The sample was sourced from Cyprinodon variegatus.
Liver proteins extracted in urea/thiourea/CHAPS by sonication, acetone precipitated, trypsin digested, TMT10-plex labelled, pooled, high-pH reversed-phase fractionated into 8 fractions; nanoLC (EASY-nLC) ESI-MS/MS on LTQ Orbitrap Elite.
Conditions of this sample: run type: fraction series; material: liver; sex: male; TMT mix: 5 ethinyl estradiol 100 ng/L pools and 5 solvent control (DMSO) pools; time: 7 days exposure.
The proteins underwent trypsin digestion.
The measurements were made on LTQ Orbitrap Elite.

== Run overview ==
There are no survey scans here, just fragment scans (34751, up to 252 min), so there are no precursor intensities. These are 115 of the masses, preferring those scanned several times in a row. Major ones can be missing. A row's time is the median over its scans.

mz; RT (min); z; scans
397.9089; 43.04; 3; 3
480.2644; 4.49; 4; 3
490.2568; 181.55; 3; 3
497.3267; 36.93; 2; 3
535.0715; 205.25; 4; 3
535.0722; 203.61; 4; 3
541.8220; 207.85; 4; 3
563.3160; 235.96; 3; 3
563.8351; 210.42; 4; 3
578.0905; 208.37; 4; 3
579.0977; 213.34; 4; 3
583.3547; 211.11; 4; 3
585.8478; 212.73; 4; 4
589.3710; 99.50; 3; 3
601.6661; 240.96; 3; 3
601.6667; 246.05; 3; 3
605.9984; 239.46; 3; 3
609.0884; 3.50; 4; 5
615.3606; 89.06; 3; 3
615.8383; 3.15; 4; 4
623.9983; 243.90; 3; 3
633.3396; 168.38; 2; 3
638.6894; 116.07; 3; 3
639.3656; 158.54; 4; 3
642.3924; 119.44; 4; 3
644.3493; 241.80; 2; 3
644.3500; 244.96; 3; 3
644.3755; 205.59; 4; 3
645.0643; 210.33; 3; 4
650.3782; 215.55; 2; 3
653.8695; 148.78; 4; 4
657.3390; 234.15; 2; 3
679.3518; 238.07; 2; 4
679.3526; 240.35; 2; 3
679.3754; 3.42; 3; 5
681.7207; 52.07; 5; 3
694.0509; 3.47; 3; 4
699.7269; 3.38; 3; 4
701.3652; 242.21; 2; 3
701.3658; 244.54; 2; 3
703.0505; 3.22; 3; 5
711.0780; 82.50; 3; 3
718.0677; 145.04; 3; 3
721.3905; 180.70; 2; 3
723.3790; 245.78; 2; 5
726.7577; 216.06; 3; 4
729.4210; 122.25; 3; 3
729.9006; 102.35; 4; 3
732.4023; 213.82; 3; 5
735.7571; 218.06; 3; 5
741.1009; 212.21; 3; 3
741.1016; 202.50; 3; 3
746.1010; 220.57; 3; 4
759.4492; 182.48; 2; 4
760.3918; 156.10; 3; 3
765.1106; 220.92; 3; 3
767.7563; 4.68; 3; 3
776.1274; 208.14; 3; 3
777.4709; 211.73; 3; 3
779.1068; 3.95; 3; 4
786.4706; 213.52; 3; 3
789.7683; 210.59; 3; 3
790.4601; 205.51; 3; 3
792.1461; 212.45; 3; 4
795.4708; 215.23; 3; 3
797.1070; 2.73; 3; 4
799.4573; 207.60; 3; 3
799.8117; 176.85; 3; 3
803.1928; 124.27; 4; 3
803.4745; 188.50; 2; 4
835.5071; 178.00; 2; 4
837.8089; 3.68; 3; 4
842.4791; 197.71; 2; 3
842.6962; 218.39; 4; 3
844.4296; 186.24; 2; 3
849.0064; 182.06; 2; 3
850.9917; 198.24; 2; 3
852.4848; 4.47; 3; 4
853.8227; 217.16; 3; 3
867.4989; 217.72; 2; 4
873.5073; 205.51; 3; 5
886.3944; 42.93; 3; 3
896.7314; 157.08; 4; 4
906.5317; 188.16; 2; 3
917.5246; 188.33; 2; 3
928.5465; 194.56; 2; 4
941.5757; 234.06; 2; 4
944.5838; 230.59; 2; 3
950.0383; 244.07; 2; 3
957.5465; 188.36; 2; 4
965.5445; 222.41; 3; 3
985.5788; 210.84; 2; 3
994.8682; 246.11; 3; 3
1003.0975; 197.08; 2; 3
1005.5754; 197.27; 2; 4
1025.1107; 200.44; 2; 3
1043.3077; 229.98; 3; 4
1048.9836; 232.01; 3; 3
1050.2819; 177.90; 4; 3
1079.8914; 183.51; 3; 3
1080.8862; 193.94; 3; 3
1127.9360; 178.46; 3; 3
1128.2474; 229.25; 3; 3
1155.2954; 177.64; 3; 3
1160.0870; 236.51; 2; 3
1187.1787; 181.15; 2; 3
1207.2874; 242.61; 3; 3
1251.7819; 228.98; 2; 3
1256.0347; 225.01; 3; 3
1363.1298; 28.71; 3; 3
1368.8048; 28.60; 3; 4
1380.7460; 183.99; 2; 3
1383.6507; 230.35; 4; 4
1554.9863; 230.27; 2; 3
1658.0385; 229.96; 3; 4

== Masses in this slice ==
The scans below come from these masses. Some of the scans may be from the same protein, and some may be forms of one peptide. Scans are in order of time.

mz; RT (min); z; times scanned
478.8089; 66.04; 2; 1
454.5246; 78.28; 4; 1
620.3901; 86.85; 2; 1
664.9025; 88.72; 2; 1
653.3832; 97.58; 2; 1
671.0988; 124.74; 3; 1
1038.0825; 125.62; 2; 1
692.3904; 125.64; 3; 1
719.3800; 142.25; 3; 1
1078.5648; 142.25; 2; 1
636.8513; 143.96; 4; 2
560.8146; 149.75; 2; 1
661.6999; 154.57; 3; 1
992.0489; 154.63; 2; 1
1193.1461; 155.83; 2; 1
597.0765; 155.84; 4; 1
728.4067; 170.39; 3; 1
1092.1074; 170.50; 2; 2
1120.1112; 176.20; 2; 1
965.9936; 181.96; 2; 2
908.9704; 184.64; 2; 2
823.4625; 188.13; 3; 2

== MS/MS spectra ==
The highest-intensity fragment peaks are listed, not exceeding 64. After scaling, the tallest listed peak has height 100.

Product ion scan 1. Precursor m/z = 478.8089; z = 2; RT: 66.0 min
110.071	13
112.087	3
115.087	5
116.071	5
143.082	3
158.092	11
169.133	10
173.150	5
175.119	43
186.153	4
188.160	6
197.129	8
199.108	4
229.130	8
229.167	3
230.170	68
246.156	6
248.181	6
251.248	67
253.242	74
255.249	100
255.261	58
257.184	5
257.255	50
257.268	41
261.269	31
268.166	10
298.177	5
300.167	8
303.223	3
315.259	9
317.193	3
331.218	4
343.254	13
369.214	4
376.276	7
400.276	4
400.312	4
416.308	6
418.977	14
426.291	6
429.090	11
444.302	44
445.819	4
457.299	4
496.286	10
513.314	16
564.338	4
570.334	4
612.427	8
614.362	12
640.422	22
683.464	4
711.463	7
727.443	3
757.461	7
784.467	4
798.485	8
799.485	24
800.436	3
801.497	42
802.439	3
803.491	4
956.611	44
Best match: [+229.1629]-LTPVAAR (95%)
Assigned peaks:
112.087  Imm-R-NH3
158.092  y1-NH3
175.119  y1
229.130  y2-NH3
230.170  tag ion
246.156  y2
268.166  internal-PVA
298.177  internal-TPV
300.167  y3-NH3
315.259  a1
317.193  y3
343.254  b1
369.214  internal-TPVA
416.308  a2
426.291  b2-H2O
444.302  b2
496.286  y5-NH3
513.314  y5
612.427  a4
614.362  y6
640.422  b4
683.464  a5
711.463  b5
956.611  prec

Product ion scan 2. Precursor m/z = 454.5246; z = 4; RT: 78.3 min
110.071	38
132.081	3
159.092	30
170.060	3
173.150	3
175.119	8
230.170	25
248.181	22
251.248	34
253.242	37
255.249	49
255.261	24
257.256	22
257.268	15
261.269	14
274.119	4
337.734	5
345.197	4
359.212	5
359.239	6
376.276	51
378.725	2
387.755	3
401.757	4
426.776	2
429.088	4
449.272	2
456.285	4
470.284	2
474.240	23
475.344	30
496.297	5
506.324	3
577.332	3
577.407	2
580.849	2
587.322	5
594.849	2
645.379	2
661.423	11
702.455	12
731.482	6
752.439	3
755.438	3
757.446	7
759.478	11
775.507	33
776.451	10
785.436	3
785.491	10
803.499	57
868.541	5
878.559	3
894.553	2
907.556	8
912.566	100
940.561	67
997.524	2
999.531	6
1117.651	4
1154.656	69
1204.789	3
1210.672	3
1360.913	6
Best match: [+229.1629]-DK[+229.1629]THVDWVK[+229.1629] (99%)
Assigned peaks:
110.071  Imm-H
159.092  Imm-W
230.170  tag ion
345.197  b1
376.276  y1
475.344  y2
661.423  y3
702.455  b2
775.507  a3
776.451  y4
785.491  b3-H2O
803.499  b3
912.566  a4
940.561  b4
1154.656  b6

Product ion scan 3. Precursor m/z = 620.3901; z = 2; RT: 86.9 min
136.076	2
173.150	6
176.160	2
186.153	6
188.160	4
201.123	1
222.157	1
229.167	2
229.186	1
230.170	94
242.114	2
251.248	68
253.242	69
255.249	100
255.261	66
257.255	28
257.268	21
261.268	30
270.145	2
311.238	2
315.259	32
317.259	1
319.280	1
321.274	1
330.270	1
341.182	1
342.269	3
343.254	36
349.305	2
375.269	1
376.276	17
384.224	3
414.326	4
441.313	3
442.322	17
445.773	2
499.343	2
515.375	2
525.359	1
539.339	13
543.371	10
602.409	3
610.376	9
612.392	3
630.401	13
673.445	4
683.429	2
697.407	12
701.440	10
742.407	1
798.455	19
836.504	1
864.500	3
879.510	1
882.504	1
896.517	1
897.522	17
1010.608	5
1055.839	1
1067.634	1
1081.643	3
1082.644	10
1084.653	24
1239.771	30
Best match: [+229.1629]-IVTSAYK[+229.1629] (99%)
Assigned peaks:
136.076  Imm-Y
230.170  tag ion
315.259  a1
343.254  b1
376.276  y1
414.326  a2
442.322  b2
515.375  a3
525.359  b3-H2O
539.339  y2
543.371  b3
602.409  a4
610.376  y3
612.392  b4-H2O
630.401  b4
673.445  a5
683.429  b5-H2O
697.407  y4
701.440  b5
798.455  y5
836.504  a6
864.500  b6
879.510  y6-H2O
897.522  y6
1239.771  prec

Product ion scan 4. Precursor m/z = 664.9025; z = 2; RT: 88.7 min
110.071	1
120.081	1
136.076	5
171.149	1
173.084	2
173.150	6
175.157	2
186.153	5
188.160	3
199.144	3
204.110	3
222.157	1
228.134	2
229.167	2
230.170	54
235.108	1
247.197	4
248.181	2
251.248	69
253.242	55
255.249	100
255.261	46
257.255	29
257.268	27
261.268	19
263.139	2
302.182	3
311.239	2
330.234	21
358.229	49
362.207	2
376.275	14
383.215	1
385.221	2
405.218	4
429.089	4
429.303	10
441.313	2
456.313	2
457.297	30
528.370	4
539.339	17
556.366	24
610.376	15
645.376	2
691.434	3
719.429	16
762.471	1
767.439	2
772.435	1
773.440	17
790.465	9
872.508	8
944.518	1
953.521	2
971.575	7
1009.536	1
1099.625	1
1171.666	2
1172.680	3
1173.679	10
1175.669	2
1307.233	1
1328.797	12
Best match: [+229.1629]-QVVYAYK[+229.1629] (99%)
Assigned peaks:
136.076  Imm-Y
230.170  tag ion
330.234  a1
358.229  b1
362.207  internal-VVY
376.275  y1
429.303  a2
457.297  b2
528.370  a3
539.339  y2
556.366  b3
610.376  y3
691.434  a4
719.429  b4
762.471  a5
773.440  y4
790.465  b5
872.508  y5
953.521  b6
971.575  y6
1328.797  prec

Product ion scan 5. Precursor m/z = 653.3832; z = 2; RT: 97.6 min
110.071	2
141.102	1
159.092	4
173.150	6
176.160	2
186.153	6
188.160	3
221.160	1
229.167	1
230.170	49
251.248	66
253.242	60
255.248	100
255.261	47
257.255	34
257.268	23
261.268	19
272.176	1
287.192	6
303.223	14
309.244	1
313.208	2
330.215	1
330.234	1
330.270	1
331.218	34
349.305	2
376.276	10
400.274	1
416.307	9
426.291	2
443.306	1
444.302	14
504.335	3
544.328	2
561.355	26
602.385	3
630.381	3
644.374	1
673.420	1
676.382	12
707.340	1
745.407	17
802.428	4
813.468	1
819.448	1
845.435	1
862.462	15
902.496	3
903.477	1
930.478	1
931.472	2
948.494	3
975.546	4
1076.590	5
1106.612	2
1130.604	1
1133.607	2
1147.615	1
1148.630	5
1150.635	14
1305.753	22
Best match: [+229.1629]-TIWDGQK[+229.1629] (99%)
Assigned peaks:
159.092  Imm-W
230.170  tag ion
303.223  a1
331.218  b1
376.276  y1
416.307  a2
426.291  b2-H2O
444.302  b2
504.335  y2
544.328  y3-NH3
561.355  y3
602.385  a3
630.381  b3
644.374  prec-H2O²⁺
676.382  y4
745.407  b4
802.428  b5
845.435  y5-NH3
862.462  y5
975.546  y6
1305.753  prec

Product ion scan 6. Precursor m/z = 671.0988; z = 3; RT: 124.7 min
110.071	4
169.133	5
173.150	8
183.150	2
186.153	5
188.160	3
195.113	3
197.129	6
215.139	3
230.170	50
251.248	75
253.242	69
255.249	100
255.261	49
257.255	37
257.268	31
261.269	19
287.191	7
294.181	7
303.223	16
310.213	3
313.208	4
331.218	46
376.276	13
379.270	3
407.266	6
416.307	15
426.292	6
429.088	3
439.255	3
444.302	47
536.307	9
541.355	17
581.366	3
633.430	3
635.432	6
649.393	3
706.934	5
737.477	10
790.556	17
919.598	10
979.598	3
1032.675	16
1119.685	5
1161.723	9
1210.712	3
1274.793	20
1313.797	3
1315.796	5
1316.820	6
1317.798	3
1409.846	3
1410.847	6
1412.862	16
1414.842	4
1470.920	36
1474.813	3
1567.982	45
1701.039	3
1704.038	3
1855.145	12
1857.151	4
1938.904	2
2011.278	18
Best match: [+229.1629]-TLPPVLELEGK[+229.1629]K[+229.1629] (99%)
Assigned peaks:
230.170  tag ion
294.181  internal-PPV
303.223  a1
310.213  internal-PVL
331.218  b1
376.276  y1
407.266  internal-LPPV
416.307  a2
426.292  b2-H2O
439.255  internal-PVLE
444.302  b2
536.307  internal-PPVLE
541.355  b3
581.366  y6²⁺
649.393  internal-PPVLEL
737.477  b5
790.556  y3
919.598  y4
979.598  b7
1032.675  y5
1161.723  y6
1470.920  y9
1567.982  y10
2011.278  prec

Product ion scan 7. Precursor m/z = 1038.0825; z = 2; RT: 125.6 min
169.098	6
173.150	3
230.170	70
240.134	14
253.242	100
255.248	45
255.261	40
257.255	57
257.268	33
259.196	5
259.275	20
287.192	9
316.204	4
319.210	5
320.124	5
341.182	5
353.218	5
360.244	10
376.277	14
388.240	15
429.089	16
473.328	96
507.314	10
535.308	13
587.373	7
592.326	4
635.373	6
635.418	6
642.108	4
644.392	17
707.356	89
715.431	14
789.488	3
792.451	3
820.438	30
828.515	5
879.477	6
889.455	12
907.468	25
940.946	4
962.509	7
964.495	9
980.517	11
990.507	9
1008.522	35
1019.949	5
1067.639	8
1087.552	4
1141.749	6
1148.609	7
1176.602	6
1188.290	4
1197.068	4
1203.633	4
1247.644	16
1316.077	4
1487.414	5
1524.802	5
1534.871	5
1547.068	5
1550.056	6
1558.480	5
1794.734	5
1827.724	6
Best match: [+229.1629]-GTFGDLSTPAAIAGNPK[+229.1629] (99%)
Assigned peaks:
169.098  internal-PA
230.170  tag ion
240.134  internal-PAA
259.196  a1
287.192  b1
320.124  internal-FGD
341.182  internal-TPAA
353.218  internal-PAAI
360.244  a2
376.277  y1
388.240  b2
473.328  y2
507.314  a3
535.308  b3
587.373  y3
592.326  b4
644.392  y4
707.356  b5
715.431  y5
792.451  a6
820.438  b6
828.515  y6
879.477  a7
889.455  b7-H2O
907.468  b7
990.507  b8-H2O
1008.522  b8
1067.639  y9
1087.552  b9-H2O
1148.609  a10
1176.602  b10
1247.644  b11

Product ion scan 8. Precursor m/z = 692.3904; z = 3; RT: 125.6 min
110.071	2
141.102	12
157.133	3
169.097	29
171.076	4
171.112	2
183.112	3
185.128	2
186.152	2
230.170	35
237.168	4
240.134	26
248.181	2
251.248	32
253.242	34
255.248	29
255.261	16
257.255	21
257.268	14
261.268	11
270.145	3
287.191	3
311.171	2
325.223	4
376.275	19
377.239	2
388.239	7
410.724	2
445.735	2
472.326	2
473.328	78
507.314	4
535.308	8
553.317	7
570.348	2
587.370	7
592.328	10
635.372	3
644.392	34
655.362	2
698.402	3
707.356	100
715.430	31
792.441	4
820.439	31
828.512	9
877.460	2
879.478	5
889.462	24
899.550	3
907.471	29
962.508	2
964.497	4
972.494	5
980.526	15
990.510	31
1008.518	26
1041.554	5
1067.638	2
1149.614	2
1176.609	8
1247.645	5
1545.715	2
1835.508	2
Same neutral mass as scan 7, at another charge and at about the same time. Shared peaks include that scan's b11, y1, y2, y3, y4, y5, y6 and y9.
Best match: [+229.1629]-GTFGDLSTPAAIAGNPK[+229.1629] (99%)
Assigned peaks:
141.102  internal-PA-CO
157.133  internal-AI-CO
169.097  internal-PA
185.128  internal-AI
230.170  tag ion
237.168  y2²⁺
240.134  internal-PAA
270.145  internal-TPA
287.191  b1
376.275  y1
388.239  b2
473.328  y2
507.314  a3
535.308  b3
570.348  y3-NH3
587.370  y3
592.328  b4
644.392  y4
698.402  y5-NH3
707.356  b5
715.430  y5
792.441  a6
820.439  b6
828.512  y6
879.478  a7
889.462  b7-H2O
899.550  y7
907.471  b7
980.526  a8
990.510  b8-H2O
1008.518  b8
1067.638  y9
1176.609  b10
1247.645  b11

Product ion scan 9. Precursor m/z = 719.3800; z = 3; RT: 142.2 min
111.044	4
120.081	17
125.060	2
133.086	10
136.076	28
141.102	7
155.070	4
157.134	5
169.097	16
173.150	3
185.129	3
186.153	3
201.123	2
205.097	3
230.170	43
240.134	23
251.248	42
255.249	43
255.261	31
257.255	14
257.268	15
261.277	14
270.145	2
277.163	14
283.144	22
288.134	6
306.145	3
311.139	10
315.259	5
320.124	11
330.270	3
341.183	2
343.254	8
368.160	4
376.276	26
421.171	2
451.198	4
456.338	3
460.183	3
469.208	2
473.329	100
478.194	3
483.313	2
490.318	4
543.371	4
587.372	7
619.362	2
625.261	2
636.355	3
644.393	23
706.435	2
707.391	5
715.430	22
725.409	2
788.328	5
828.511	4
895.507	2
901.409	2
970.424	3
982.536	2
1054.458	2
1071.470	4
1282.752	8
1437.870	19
Relative to scan 7, this peptide measures about 80.97 Da heavier. Shared peaks include that scan's y1, y2, y3, y4, y5 and y6. Moved by the same mass: scan 7's b1 to 368.160 (b3 here), b2 to 469.208 (b4 here), b5 to 788.328 (b7 here), b6 to 901.409 (b8 here).
Best match: YFGTFGDLSTPAAIAGNPK[+229.1629] (99%)
Assigned peaks:
120.081  Imm-F
136.076  Imm-Y
141.102  internal-PA-CO
157.134  internal-AI-CO
169.097  internal-PA
185.129  internal-AI
201.123  internal-LS
205.097  internal-FG
230.170  tag ion
240.134  internal-PAA
270.145  internal-TPA
283.144  a2
288.134  internal-FGT-H2O
306.145  internal-FGT
311.139  b2
320.124  internal-FGD
341.183  internal-TPAA
368.160  b3
376.276  y1
421.171  internal-TFGD
451.198  b4-H2O
469.208  b4
473.329  y2
587.372  y3
619.362  y11-H2O²⁺
644.393  y4
715.430  y5
788.328  b7
828.511  y6
901.409  b8
970.424  b9-H2O
1071.470  b10-H2O

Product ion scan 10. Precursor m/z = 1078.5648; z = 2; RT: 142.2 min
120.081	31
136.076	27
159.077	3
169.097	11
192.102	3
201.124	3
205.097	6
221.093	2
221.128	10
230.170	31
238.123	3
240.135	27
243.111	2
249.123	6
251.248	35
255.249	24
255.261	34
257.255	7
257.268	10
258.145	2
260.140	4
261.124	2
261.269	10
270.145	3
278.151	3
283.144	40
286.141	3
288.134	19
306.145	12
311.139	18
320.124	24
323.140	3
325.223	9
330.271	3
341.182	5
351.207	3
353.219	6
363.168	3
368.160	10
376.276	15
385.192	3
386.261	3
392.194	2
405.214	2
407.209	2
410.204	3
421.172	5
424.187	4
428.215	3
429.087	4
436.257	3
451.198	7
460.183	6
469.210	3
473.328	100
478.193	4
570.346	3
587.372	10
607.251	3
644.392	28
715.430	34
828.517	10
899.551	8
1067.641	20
The same neutral mass as scan 9, in a different charge state and at about the same time. The peaks in common include that scan's b3, b4, y1, y2, y3, y4, y5 and y6.
Best match: YFGTFGDLSTPAAIAGNPK[+229.1629] (99%)
Assigned peaks:
120.081  Imm-F
136.076  Imm-Y
159.077  internal-GT
169.097  internal-PA
201.124  internal-LS
205.097  internal-FG
221.128  internal-TF-CO
230.170  tag ion
240.135  internal-PAA
243.111  internal-AGN
249.123  internal-TF
270.145  internal-TPA
283.144  a2
286.141  internal-GDL
288.134  internal-FGT-H2O
306.145  internal-FGT
311.139  b2
320.124  internal-FGD
341.182  internal-TPAA
353.219  internal-PAAI
363.168  internal-GTFG
368.160  b3
376.276  y1
421.172  internal-TFGD
451.198  b4-H2O
469.210  b4
473.328  y2
570.346  y3-NH3
587.372  y3
644.392  y4
715.430  y5
828.517  y6
899.551  y7
1067.641  y9

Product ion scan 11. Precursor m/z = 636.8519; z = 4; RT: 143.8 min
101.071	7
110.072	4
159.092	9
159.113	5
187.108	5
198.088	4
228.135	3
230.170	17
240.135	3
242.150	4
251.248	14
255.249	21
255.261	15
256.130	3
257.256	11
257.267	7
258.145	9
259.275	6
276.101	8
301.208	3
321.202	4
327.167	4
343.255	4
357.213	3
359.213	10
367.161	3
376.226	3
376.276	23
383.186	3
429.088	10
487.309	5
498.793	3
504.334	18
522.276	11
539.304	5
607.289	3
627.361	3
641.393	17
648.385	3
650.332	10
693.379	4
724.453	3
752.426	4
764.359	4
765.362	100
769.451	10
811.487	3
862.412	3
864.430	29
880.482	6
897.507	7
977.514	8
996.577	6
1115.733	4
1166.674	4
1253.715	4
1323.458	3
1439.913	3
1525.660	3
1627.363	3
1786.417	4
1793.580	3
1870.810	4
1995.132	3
Best match: [+229.1629]-EYQDVLQSVSAVVQQHQK[+229.1629] (99%)
Assigned peaks:
101.071  Imm-Q
110.072  Imm-H
159.113  internal-SV-CO
187.108  internal-SV
228.135  internal-VQ
230.170  tag ion
240.135  internal-VSA-H2O
242.150  internal-LQ
258.145  internal-VSA
321.202  y3²⁺
357.213  internal-VSAV
359.213  b1
376.276  y1
487.309  y2-NH3
498.793  y6²⁺
504.334  y2
522.276  b2
627.361  y9²⁺
641.393  y3
650.332  b3
752.426  y4-NH3
765.362  b4
769.451  y4
864.430  b5
880.482  y5-NH3
897.507  y5
977.514  b6
996.577  y6
1166.674  y8
1253.715  y9

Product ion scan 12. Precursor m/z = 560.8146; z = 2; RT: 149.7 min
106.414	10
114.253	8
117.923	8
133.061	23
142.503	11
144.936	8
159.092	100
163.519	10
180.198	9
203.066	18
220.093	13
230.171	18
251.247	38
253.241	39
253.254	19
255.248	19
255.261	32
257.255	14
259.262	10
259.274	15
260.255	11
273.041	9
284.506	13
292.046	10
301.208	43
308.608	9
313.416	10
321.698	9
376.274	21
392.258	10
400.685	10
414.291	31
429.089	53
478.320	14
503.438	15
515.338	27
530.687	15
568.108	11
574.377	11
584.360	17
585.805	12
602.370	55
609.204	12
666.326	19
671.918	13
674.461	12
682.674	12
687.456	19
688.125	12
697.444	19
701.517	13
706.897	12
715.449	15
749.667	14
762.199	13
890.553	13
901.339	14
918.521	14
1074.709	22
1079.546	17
Best match: [+229.1629]-AITSLWSN (99%)
Assigned peaks:
133.061  y1
159.092  Imm-W
203.066  y2-NH3
220.093  y2
230.171  tag ion
301.208  b1
414.291  b2
515.338  b3
574.377  a4
584.360  b4-H2O
602.370  b4
687.456  a5
697.444  b5-H2O
715.449  b5

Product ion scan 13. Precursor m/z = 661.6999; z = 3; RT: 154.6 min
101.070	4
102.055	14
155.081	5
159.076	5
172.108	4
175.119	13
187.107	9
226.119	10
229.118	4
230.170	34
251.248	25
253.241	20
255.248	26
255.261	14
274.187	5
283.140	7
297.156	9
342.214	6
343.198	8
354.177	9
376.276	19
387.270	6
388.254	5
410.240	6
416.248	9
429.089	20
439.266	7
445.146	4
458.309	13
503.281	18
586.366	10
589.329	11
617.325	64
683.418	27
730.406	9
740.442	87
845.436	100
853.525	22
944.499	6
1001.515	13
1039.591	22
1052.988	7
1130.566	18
Best match: [+229.1629]-WSNIDVGEIGPQALVR (99%)
Assigned peaks:
101.070  Imm-Q
102.055  Imm-E
155.081  internal-GP
175.119  y1
226.119  internal-PQ
229.118  internal-ID
230.170  tag ion
274.187  y2
283.140  internal-GPQ
297.156  internal-PQA
342.214  y6²⁺
354.177  internal-GPQA
387.270  y3
388.254  a1
410.240  internal-PQAL
416.248  b1
458.309  y4
503.281  b2
586.366  y5
589.329  a3
617.325  b3
683.418  y6
730.406  b4
740.442  y7
845.436  b5
853.525  y8
944.499  b6
1001.515  b7
1039.591  y10
1130.566  b8

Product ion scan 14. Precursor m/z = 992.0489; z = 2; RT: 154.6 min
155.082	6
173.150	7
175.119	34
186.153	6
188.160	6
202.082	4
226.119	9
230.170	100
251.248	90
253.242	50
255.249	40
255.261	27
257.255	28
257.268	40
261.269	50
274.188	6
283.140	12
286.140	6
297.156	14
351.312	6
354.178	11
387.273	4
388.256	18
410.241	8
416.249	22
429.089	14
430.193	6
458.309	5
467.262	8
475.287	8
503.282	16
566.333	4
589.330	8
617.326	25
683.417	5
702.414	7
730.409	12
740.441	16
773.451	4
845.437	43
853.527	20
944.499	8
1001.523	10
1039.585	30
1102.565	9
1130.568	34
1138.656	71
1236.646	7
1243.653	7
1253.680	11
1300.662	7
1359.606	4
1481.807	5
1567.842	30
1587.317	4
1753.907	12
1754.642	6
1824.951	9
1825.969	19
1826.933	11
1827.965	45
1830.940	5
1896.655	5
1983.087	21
The same neutral mass as scan 13, at another charge and at about the same time. Shared peaks include that scan's y1, y2, y3, y4, y6, y7, y8 and y10.
Best match: [+229.1629]-WSNIDVGEIGPQALVR (99%)
Assigned peaks:
175.119  y1
230.170  tag ion
274.188  y2
283.140  internal-GPQ
286.140  internal-VGE
297.156  internal-PQA
354.178  internal-GPQA
387.273  y3
388.256  a1
410.241  internal-PQAL
416.249  b1
430.193  internal-SNID
458.309  y4
475.287  a2
503.282  b2
589.330  a3
617.326  b3
683.417  y6
702.414  a4
730.409  b4
740.441  y7
845.437  b5
853.527  y8
944.499  b6
1001.523  b7
1039.585  y10
1130.568  b8
1138.656  y11
1243.653  b9
1253.680  y12
1567.842  y15
1983.087  prec

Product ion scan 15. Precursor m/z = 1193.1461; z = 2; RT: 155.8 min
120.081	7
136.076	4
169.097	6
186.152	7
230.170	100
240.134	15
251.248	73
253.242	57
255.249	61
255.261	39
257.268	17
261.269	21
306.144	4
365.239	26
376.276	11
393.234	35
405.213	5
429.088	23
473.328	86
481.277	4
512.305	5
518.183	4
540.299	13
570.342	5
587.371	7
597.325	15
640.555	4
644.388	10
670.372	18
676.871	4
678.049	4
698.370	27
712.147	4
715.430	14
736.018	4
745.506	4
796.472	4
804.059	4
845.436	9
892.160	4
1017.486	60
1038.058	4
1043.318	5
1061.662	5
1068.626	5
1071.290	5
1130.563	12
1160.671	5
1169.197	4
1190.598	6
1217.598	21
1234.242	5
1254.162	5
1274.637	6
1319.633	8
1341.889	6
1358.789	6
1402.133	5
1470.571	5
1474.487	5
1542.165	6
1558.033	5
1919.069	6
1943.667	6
Relative to scan 9, this peptide measures about 229.16 Da heavier. The peaks in common include scan 9's y1, y2, y3, y4 and y5. Shifted by that mass: that scan's b2 to 540.299, b3 to 597.325, b4 to 698.370, b7 to 1017.486, b8 to 1130.563.
Best match: [+229.1629]-YFGTFGDLSTPAAIAGNPK[+229.1629] (99%)
Assigned peaks:
120.081  Imm-F
136.076  Imm-Y
230.170  tag ion
240.134  internal-PAA
306.144  internal-FGT
365.239  a1
376.276  y1
393.234  b1
473.328  y2
481.277  internal-PAAIAG
512.305  a2
540.299  b2
570.342  y3-NH3
587.371  y3
597.325  b3
644.388  y4
670.372  a4
698.370  b4
715.430  y5
845.436  b5
1017.486  b7
1130.563  b8
1217.598  b9

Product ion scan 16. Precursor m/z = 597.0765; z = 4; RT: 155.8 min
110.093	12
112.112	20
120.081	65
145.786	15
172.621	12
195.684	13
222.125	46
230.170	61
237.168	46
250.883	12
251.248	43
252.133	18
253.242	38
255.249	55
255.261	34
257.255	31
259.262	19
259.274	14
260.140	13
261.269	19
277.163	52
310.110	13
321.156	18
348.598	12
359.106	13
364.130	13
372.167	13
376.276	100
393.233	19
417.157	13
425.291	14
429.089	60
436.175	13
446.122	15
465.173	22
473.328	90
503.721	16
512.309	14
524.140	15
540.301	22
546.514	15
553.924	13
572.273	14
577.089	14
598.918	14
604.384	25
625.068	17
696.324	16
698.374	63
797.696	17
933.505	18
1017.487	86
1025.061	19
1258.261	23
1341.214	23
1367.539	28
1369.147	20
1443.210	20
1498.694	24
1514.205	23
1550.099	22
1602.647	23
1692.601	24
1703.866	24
Same neutral mass as scan 15, at another charge and at about the same time. The peaks in common include scan 15's b1, b2, b4, b7, y1 and y2.
Best match: [+229.1629]-YFGTFGDLSTPAAIAGNPK[+229.1629] (75%)
Assigned peaks:
120.081  Imm-F
230.170  tag ion
237.168  y2²⁺
376.276  y1
393.233  b1
473.328  y2
512.309  a2
540.301  b2
698.374  b4
1017.487  b7

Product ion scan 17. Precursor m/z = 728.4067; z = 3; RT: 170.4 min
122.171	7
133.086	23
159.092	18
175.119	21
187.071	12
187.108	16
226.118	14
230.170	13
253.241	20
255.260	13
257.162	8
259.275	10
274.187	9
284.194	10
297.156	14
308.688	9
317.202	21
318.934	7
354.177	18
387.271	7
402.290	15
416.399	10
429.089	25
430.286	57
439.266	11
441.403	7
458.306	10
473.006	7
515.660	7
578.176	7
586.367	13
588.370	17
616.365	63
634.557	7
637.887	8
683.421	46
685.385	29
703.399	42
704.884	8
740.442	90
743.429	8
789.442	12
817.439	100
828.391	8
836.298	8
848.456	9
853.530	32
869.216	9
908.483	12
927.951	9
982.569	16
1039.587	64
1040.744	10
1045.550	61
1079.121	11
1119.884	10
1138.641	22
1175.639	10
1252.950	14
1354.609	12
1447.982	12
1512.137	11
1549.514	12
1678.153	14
Against scan 14, this peptide measures about 200.12 Da heavier. Shared peaks include that scan's y1, y2, y3, y4, y6, y7, y8 and y10. Moved by the same mass: that scan's b1 to 616.365 (b3 here), b2 to 703.399 (b4 here), b3 to 817.439 (b5 here), b5 to 1045.550 (b7 here).
Best match: [+229.1629]-SLWSNIDVGEIGPQALVR (99%)
Assigned peaks:
159.092  Imm-W
175.119  y1
187.071  internal-GE
226.118  internal-PQ
230.170  tag ion
257.162  y2-NH3
274.187  y2
284.194  internal-ALV
297.156  internal-PQA
317.202  b1
354.177  internal-GPQA
387.271  y3
402.290  a2
430.286  b2
458.306  y4
586.367  y5
588.370  a3
616.365  b3
683.421  y6
685.385  b4-H2O
703.399  b4
740.442  y7
789.442  a5
817.439  b5
853.530  y8
982.569  y9
1039.587  y10
1045.550  b7

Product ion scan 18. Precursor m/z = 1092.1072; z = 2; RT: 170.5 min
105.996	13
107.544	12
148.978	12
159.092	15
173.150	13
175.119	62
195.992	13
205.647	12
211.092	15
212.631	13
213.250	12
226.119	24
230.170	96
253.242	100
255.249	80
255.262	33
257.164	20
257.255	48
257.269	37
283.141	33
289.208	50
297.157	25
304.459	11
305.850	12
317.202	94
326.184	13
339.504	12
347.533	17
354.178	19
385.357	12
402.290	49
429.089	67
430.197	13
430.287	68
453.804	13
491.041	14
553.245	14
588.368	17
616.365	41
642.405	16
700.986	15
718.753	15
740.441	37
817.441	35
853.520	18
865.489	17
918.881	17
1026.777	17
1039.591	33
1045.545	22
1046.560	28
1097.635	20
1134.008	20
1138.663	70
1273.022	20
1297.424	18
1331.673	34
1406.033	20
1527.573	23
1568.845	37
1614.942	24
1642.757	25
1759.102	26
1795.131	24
The same neutral mass as scan 17, at another charge and at about the same time. Recurring here: that scan's b2, b3, b5, b7, y1, y7, y8 and y10.
Best match: [+229.1629]-SLWSNIDVGEIGPQALVR (99%)
Assigned peaks:
159.092  Imm-W
175.119  y1
230.170  tag ion
257.164  y2-NH3
283.141  internal-GPQ
289.208  a1
297.157  internal-PQA
317.202  b1
354.178  internal-GPQA
402.290  a2
430.287  b2
588.368  a3
616.365  b3
740.441  y7
817.441  b5
853.520  y8
1039.591  y10
1045.545  b7
1138.663  y11

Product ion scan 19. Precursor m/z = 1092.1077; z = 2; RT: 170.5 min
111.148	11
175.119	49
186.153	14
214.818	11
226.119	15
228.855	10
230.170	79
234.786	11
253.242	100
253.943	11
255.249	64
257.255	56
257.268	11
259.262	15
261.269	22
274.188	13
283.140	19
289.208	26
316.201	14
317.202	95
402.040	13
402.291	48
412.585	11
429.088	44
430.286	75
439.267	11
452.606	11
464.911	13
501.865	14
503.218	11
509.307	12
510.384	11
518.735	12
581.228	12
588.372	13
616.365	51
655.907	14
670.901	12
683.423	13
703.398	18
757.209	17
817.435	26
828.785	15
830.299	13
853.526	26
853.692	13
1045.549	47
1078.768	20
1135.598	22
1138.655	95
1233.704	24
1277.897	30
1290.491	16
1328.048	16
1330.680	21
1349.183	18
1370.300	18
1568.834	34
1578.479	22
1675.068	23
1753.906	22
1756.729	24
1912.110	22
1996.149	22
The same precursor as scan 18 and at about the same time. Recurring here: scan 18's b1, b2, b3, b5, b7, y1, y8 and y11.
Best match: [+229.1629]-SLWSNIDVGEIGPQALVR (99%)
Assigned peaks:
175.119  y1
230.170  tag ion
274.188  y2
283.140  internal-GPQ
289.208  a1
317.202  b1
402.291  a2
430.286  b2
509.307  internal-PQALV
588.372  a3
616.365  b3
683.423  y6
703.398  b4
817.435  b5
853.526  y8
1045.549  b7
1138.655  y11
1330.680  b10
1753.906  y16

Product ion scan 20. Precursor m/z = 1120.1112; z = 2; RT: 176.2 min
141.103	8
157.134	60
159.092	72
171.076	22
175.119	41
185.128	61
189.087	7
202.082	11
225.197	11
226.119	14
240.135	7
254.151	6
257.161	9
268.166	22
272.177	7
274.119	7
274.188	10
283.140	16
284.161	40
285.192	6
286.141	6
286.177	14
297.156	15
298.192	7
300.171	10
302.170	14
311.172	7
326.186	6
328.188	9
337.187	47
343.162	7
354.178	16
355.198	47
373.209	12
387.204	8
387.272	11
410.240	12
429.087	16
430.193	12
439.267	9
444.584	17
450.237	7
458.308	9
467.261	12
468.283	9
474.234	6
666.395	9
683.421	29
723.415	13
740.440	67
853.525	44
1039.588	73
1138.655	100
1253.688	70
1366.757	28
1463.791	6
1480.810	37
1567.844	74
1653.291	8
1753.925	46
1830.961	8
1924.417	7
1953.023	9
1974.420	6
Relative to scan 19, the neutral mass is about 56.01 Da heavier. The peaks in common include scan 19's y1, y2, y6, y8, y11 and y16. Moved by the same mass: scan 19's b1 to 373.209 (b4 here).
Best match: AITSLWSNIDVGEIGPQALVR (99%)
Assigned peaks:
157.134  a2
159.092  Imm-W
171.076  internal-TS-H2O
175.119  y1
185.128  b2
189.087  internal-TS
202.082  internal-SN
226.119  internal-PQ
257.161  y2-NH3
268.166  b3-H2O
272.177  internal-LW-CO
274.119  internal-WS
274.188  y2
283.140  internal-GPQ
284.161  internal-ITS-H2O
286.141  internal-VGE
286.177  b3
297.156  internal-PQA
300.171  internal-LW
302.170  internal-ITS
328.188  internal-IDV
343.162  internal-NID
354.178  internal-GPQA
355.198  b4-H2O
373.209  b4
387.204  internal-SLW
387.272  y3
410.240  internal-PQAL
430.193  internal-SNID
458.308  y4
468.283  b5-H2O
474.234  internal-SLWS
666.395  y6-NH3
683.421  y6
723.415  y7-NH3
740.440  y7
853.525  y8
1039.588  y10
1138.655  y11
1253.688  y12
1366.757  y13
1463.791  y14-NH3
1480.810  y14
1567.844  y15
1753.925  y16

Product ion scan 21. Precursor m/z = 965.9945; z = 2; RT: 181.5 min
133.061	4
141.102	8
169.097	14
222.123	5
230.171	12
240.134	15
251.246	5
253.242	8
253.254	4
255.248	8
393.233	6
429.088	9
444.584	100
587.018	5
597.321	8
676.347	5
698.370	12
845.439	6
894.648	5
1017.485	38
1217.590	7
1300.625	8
Against scan 15, the neutral mass is about 454.30 Da lighter. The peaks in common include scan 15's b1, b3, b4, b5, b7 and b9.
Best match: [+229.1629]-YFGTFGDLSTPAAIAGN (90%)
Assigned peaks:
133.061  y1
230.171  tag ion
240.134  internal-PAA
393.233  b1
597.321  b3
698.370  b4
845.439  b5
1017.485  b7
1217.590  b9

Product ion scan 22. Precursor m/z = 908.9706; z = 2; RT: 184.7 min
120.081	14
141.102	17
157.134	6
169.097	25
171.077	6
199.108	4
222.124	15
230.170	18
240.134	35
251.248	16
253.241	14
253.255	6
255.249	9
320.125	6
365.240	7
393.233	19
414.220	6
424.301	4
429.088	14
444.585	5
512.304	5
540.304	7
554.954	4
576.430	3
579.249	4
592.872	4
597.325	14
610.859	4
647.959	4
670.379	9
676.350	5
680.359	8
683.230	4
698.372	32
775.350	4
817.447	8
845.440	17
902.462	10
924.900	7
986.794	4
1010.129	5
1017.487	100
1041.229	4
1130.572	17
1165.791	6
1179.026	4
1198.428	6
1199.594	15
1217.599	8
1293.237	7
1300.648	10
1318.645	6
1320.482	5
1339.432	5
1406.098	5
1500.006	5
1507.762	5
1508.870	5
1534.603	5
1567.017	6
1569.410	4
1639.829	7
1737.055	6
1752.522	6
Compared with scan 21, this peptide measures about 114.05 Da lighter. Recurring here: scan 21's b1, b3, b4, b5, b7 and b9.
Best match: [+229.1629]-YFGTFGDLSTPAAIAG (99%)
Assigned peaks:
120.081  Imm-F
141.102  internal-PA-CO
169.097  internal-PA
199.108  internal-TP
230.170  tag ion
240.134  internal-PAA
320.125  internal-FGD
365.240  a1
393.233  b1
512.304  a2
540.304  b2
597.325  b3
670.379  a4
680.359  b4-H2O
698.372  b4
817.447  a5
845.440  b5
902.462  b6
1017.487  b7
1130.572  b8
1199.594  b9-H2O
1217.599  b9
1300.648  b10-H2O
1318.645  b10

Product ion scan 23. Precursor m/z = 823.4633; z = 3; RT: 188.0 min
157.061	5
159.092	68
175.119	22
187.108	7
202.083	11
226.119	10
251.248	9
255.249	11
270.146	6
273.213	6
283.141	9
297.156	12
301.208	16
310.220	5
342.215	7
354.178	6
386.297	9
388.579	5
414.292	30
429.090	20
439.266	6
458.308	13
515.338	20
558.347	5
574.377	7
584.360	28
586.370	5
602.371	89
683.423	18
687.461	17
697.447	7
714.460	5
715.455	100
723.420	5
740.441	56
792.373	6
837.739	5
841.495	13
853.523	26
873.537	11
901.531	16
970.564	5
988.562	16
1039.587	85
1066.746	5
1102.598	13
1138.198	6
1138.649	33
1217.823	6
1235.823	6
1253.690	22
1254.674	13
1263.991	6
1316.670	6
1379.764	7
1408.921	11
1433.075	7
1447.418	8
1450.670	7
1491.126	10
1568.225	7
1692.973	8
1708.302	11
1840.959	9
Relative to scan 20, this peptide measures about 229.16 Da heavier. The peaks in common include scan 20's y1, y4, y6, y7, y8, y10, y11 and y12. Shifted by that mass: scan 20's b2 to 414.292, b3 to 515.338, b4 to 602.371.
Best match: [+229.1629]-AITSLWSNIDVGEIGPQALVR (99%)
Assigned peaks:
159.092  Imm-W
175.119  y1
202.083  internal-SN
226.119  internal-PQ
273.213  a1
283.141  internal-GPQ
297.156  internal-PQA
301.208  b1
342.215  y6²⁺
354.178  internal-GPQA
386.297  a2
414.292  b2
458.308  y4
515.338  b3
574.377  a4
584.360  b4-H2O
586.370  y5
602.371  b4
683.423  y6
687.461  a5
697.447  b5-H2O
715.455  b5
723.420  y7-NH3
740.441  y7
853.523  y8
873.537  a6
901.531  b6
970.564  b7-H2O
988.562  b7
1039.587  y10
1102.598  b8
1138.649  y11
1253.690  y12

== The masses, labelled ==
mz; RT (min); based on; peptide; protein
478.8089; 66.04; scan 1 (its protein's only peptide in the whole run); [+229.1629]-LTPVAAR; Cytochrome P450, family 20, subfamily A, polypeptide 1 (A0A3Q2E9J9) (rests on one peptide)
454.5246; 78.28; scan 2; [+229.1629]-DK[+229.1629]THVDWVK[+229.1629]; Adenylyl cyclase-associated protein (A0A3Q2D8C3)
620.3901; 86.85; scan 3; [+229.1629]-IVTSAYK[+229.1629]; Cathepsin Z (A0A3Q2CNV9)
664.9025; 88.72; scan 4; [+229.1629]-QVVYAYK[+229.1629]; Adenylyl cyclase-associated protein (A0A3Q2D8C3)
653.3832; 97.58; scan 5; [+229.1629]-TIWDGQK[+229.1629]; Adenylyl cyclase-associated protein (A0A3Q2D8C3)
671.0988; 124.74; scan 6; [+229.1629]-TLPPVLELEGK[+229.1629]K[+229.1629]; Adenylyl cyclase-associated protein (A0A3Q2D8C3)
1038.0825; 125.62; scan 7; [+229.1629]-GTFGDLSTPAAIAGNPK[+229.1629]; Hemoglobin subunit epsilon 1 (A0A3Q2D152) (or a close relative)
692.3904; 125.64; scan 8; [+229.1629]-GTFGDLSTPAAIAGNPK[+229.1629]; Hemoglobin subunit epsilon 1 (A0A3Q2D152) (or a close relative)
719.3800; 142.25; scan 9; YFGTFGDLSTPAAIAGNPK[+229.1629]; Hemoglobin subunit epsilon 1 (A0A3Q2D152) (or a close relative)
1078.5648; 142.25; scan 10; YFGTFGDLSTPAAIAGNPK[+229.1629]; Hemoglobin subunit epsilon 1 (A0A3Q2D152) (or a close relative)
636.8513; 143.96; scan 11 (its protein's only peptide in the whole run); [+229.1629]-EYQDVLQSVSAVVQQHQK[+229.1629]; N-acetylgalactosamine-6-sulfatase (A0A3Q2E864) (rests on one peptide)
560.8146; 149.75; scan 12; [+229.1629]-AITSLWSN; Hemoglobin subunit epsilon 1 (A0A3Q2D152) (or a close relative)
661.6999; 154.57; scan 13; [+229.1629]-WSNIDVGEIGPQALVR; Hemoglobin subunit epsilon 1 (A0A3Q2D152) (or a close relative)
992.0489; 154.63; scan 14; [+229.1629]-WSNIDVGEIGPQALVR; Hemoglobin subunit epsilon 1 (A0A3Q2D152) (or a close relative)
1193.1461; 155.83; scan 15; [+229.1629]-YFGTFGDLSTPAAIAGNPK[+229.1629]; Hemoglobin subunit epsilon 1 (A0A3Q2D152) (or a close relative)
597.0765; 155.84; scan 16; [+229.1629]-YFGTFGDLSTPAAIAGNPK[+229.1629] (uncertain); Hemoglobin subunit epsilon 1 (A0A3Q2D152) (or a close relative), if the peptide is right
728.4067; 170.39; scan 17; [+229.1629]-SLWSNIDVGEIGPQALVR; Hemoglobin subunit epsilon 1 (A0A3Q2D152) (or a close relative)
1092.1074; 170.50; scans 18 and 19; [+229.1629]-SLWSNIDVGEIGPQALVR; Hemoglobin subunit epsilon 1 (A0A3Q2D152) (or a close relative)
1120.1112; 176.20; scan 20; AITSLWSNIDVGEIGPQALVR; Hemoglobin subunit epsilon 1 (A0A3Q2D152) (or a close relative)
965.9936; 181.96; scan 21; [+229.1629]-YFGTFGDLSTPAAIAGN; Hemoglobin subunit epsilon 1 (A0A3Q2D152) (or a close relative)
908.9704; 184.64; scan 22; [+229.1629]-YFGTFGDLSTPAAIAG; Hemoglobin subunit epsilon 1 (A0A3Q2D152) (or a close relative)
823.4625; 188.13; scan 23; [+229.1629]-AITSLWSNIDVGEIGPQALVR; Hemoglobin subunit epsilon 1 (A0A3Q2D152) (or a close relative)

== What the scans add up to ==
- Scans 2, 4, 5 and 6: 4 peptides of Adenylyl cyclase-associated protein (A0A3Q2D8C3). These scans cover residues 173-181, 318-329, 350-356 and 460-466 of its 476 residues.
- Scans 7, 8, 9, 10, 12, 13, 14, 15, 17, 18, 19, 20, 21, 22 and 23: 8 peptides of Hemoglobin subunit epsilon 1 (A0A3Q2D152). These scans cover residues 11-31 and 42-60 of its 148 residues. Scan 16 may belong here too.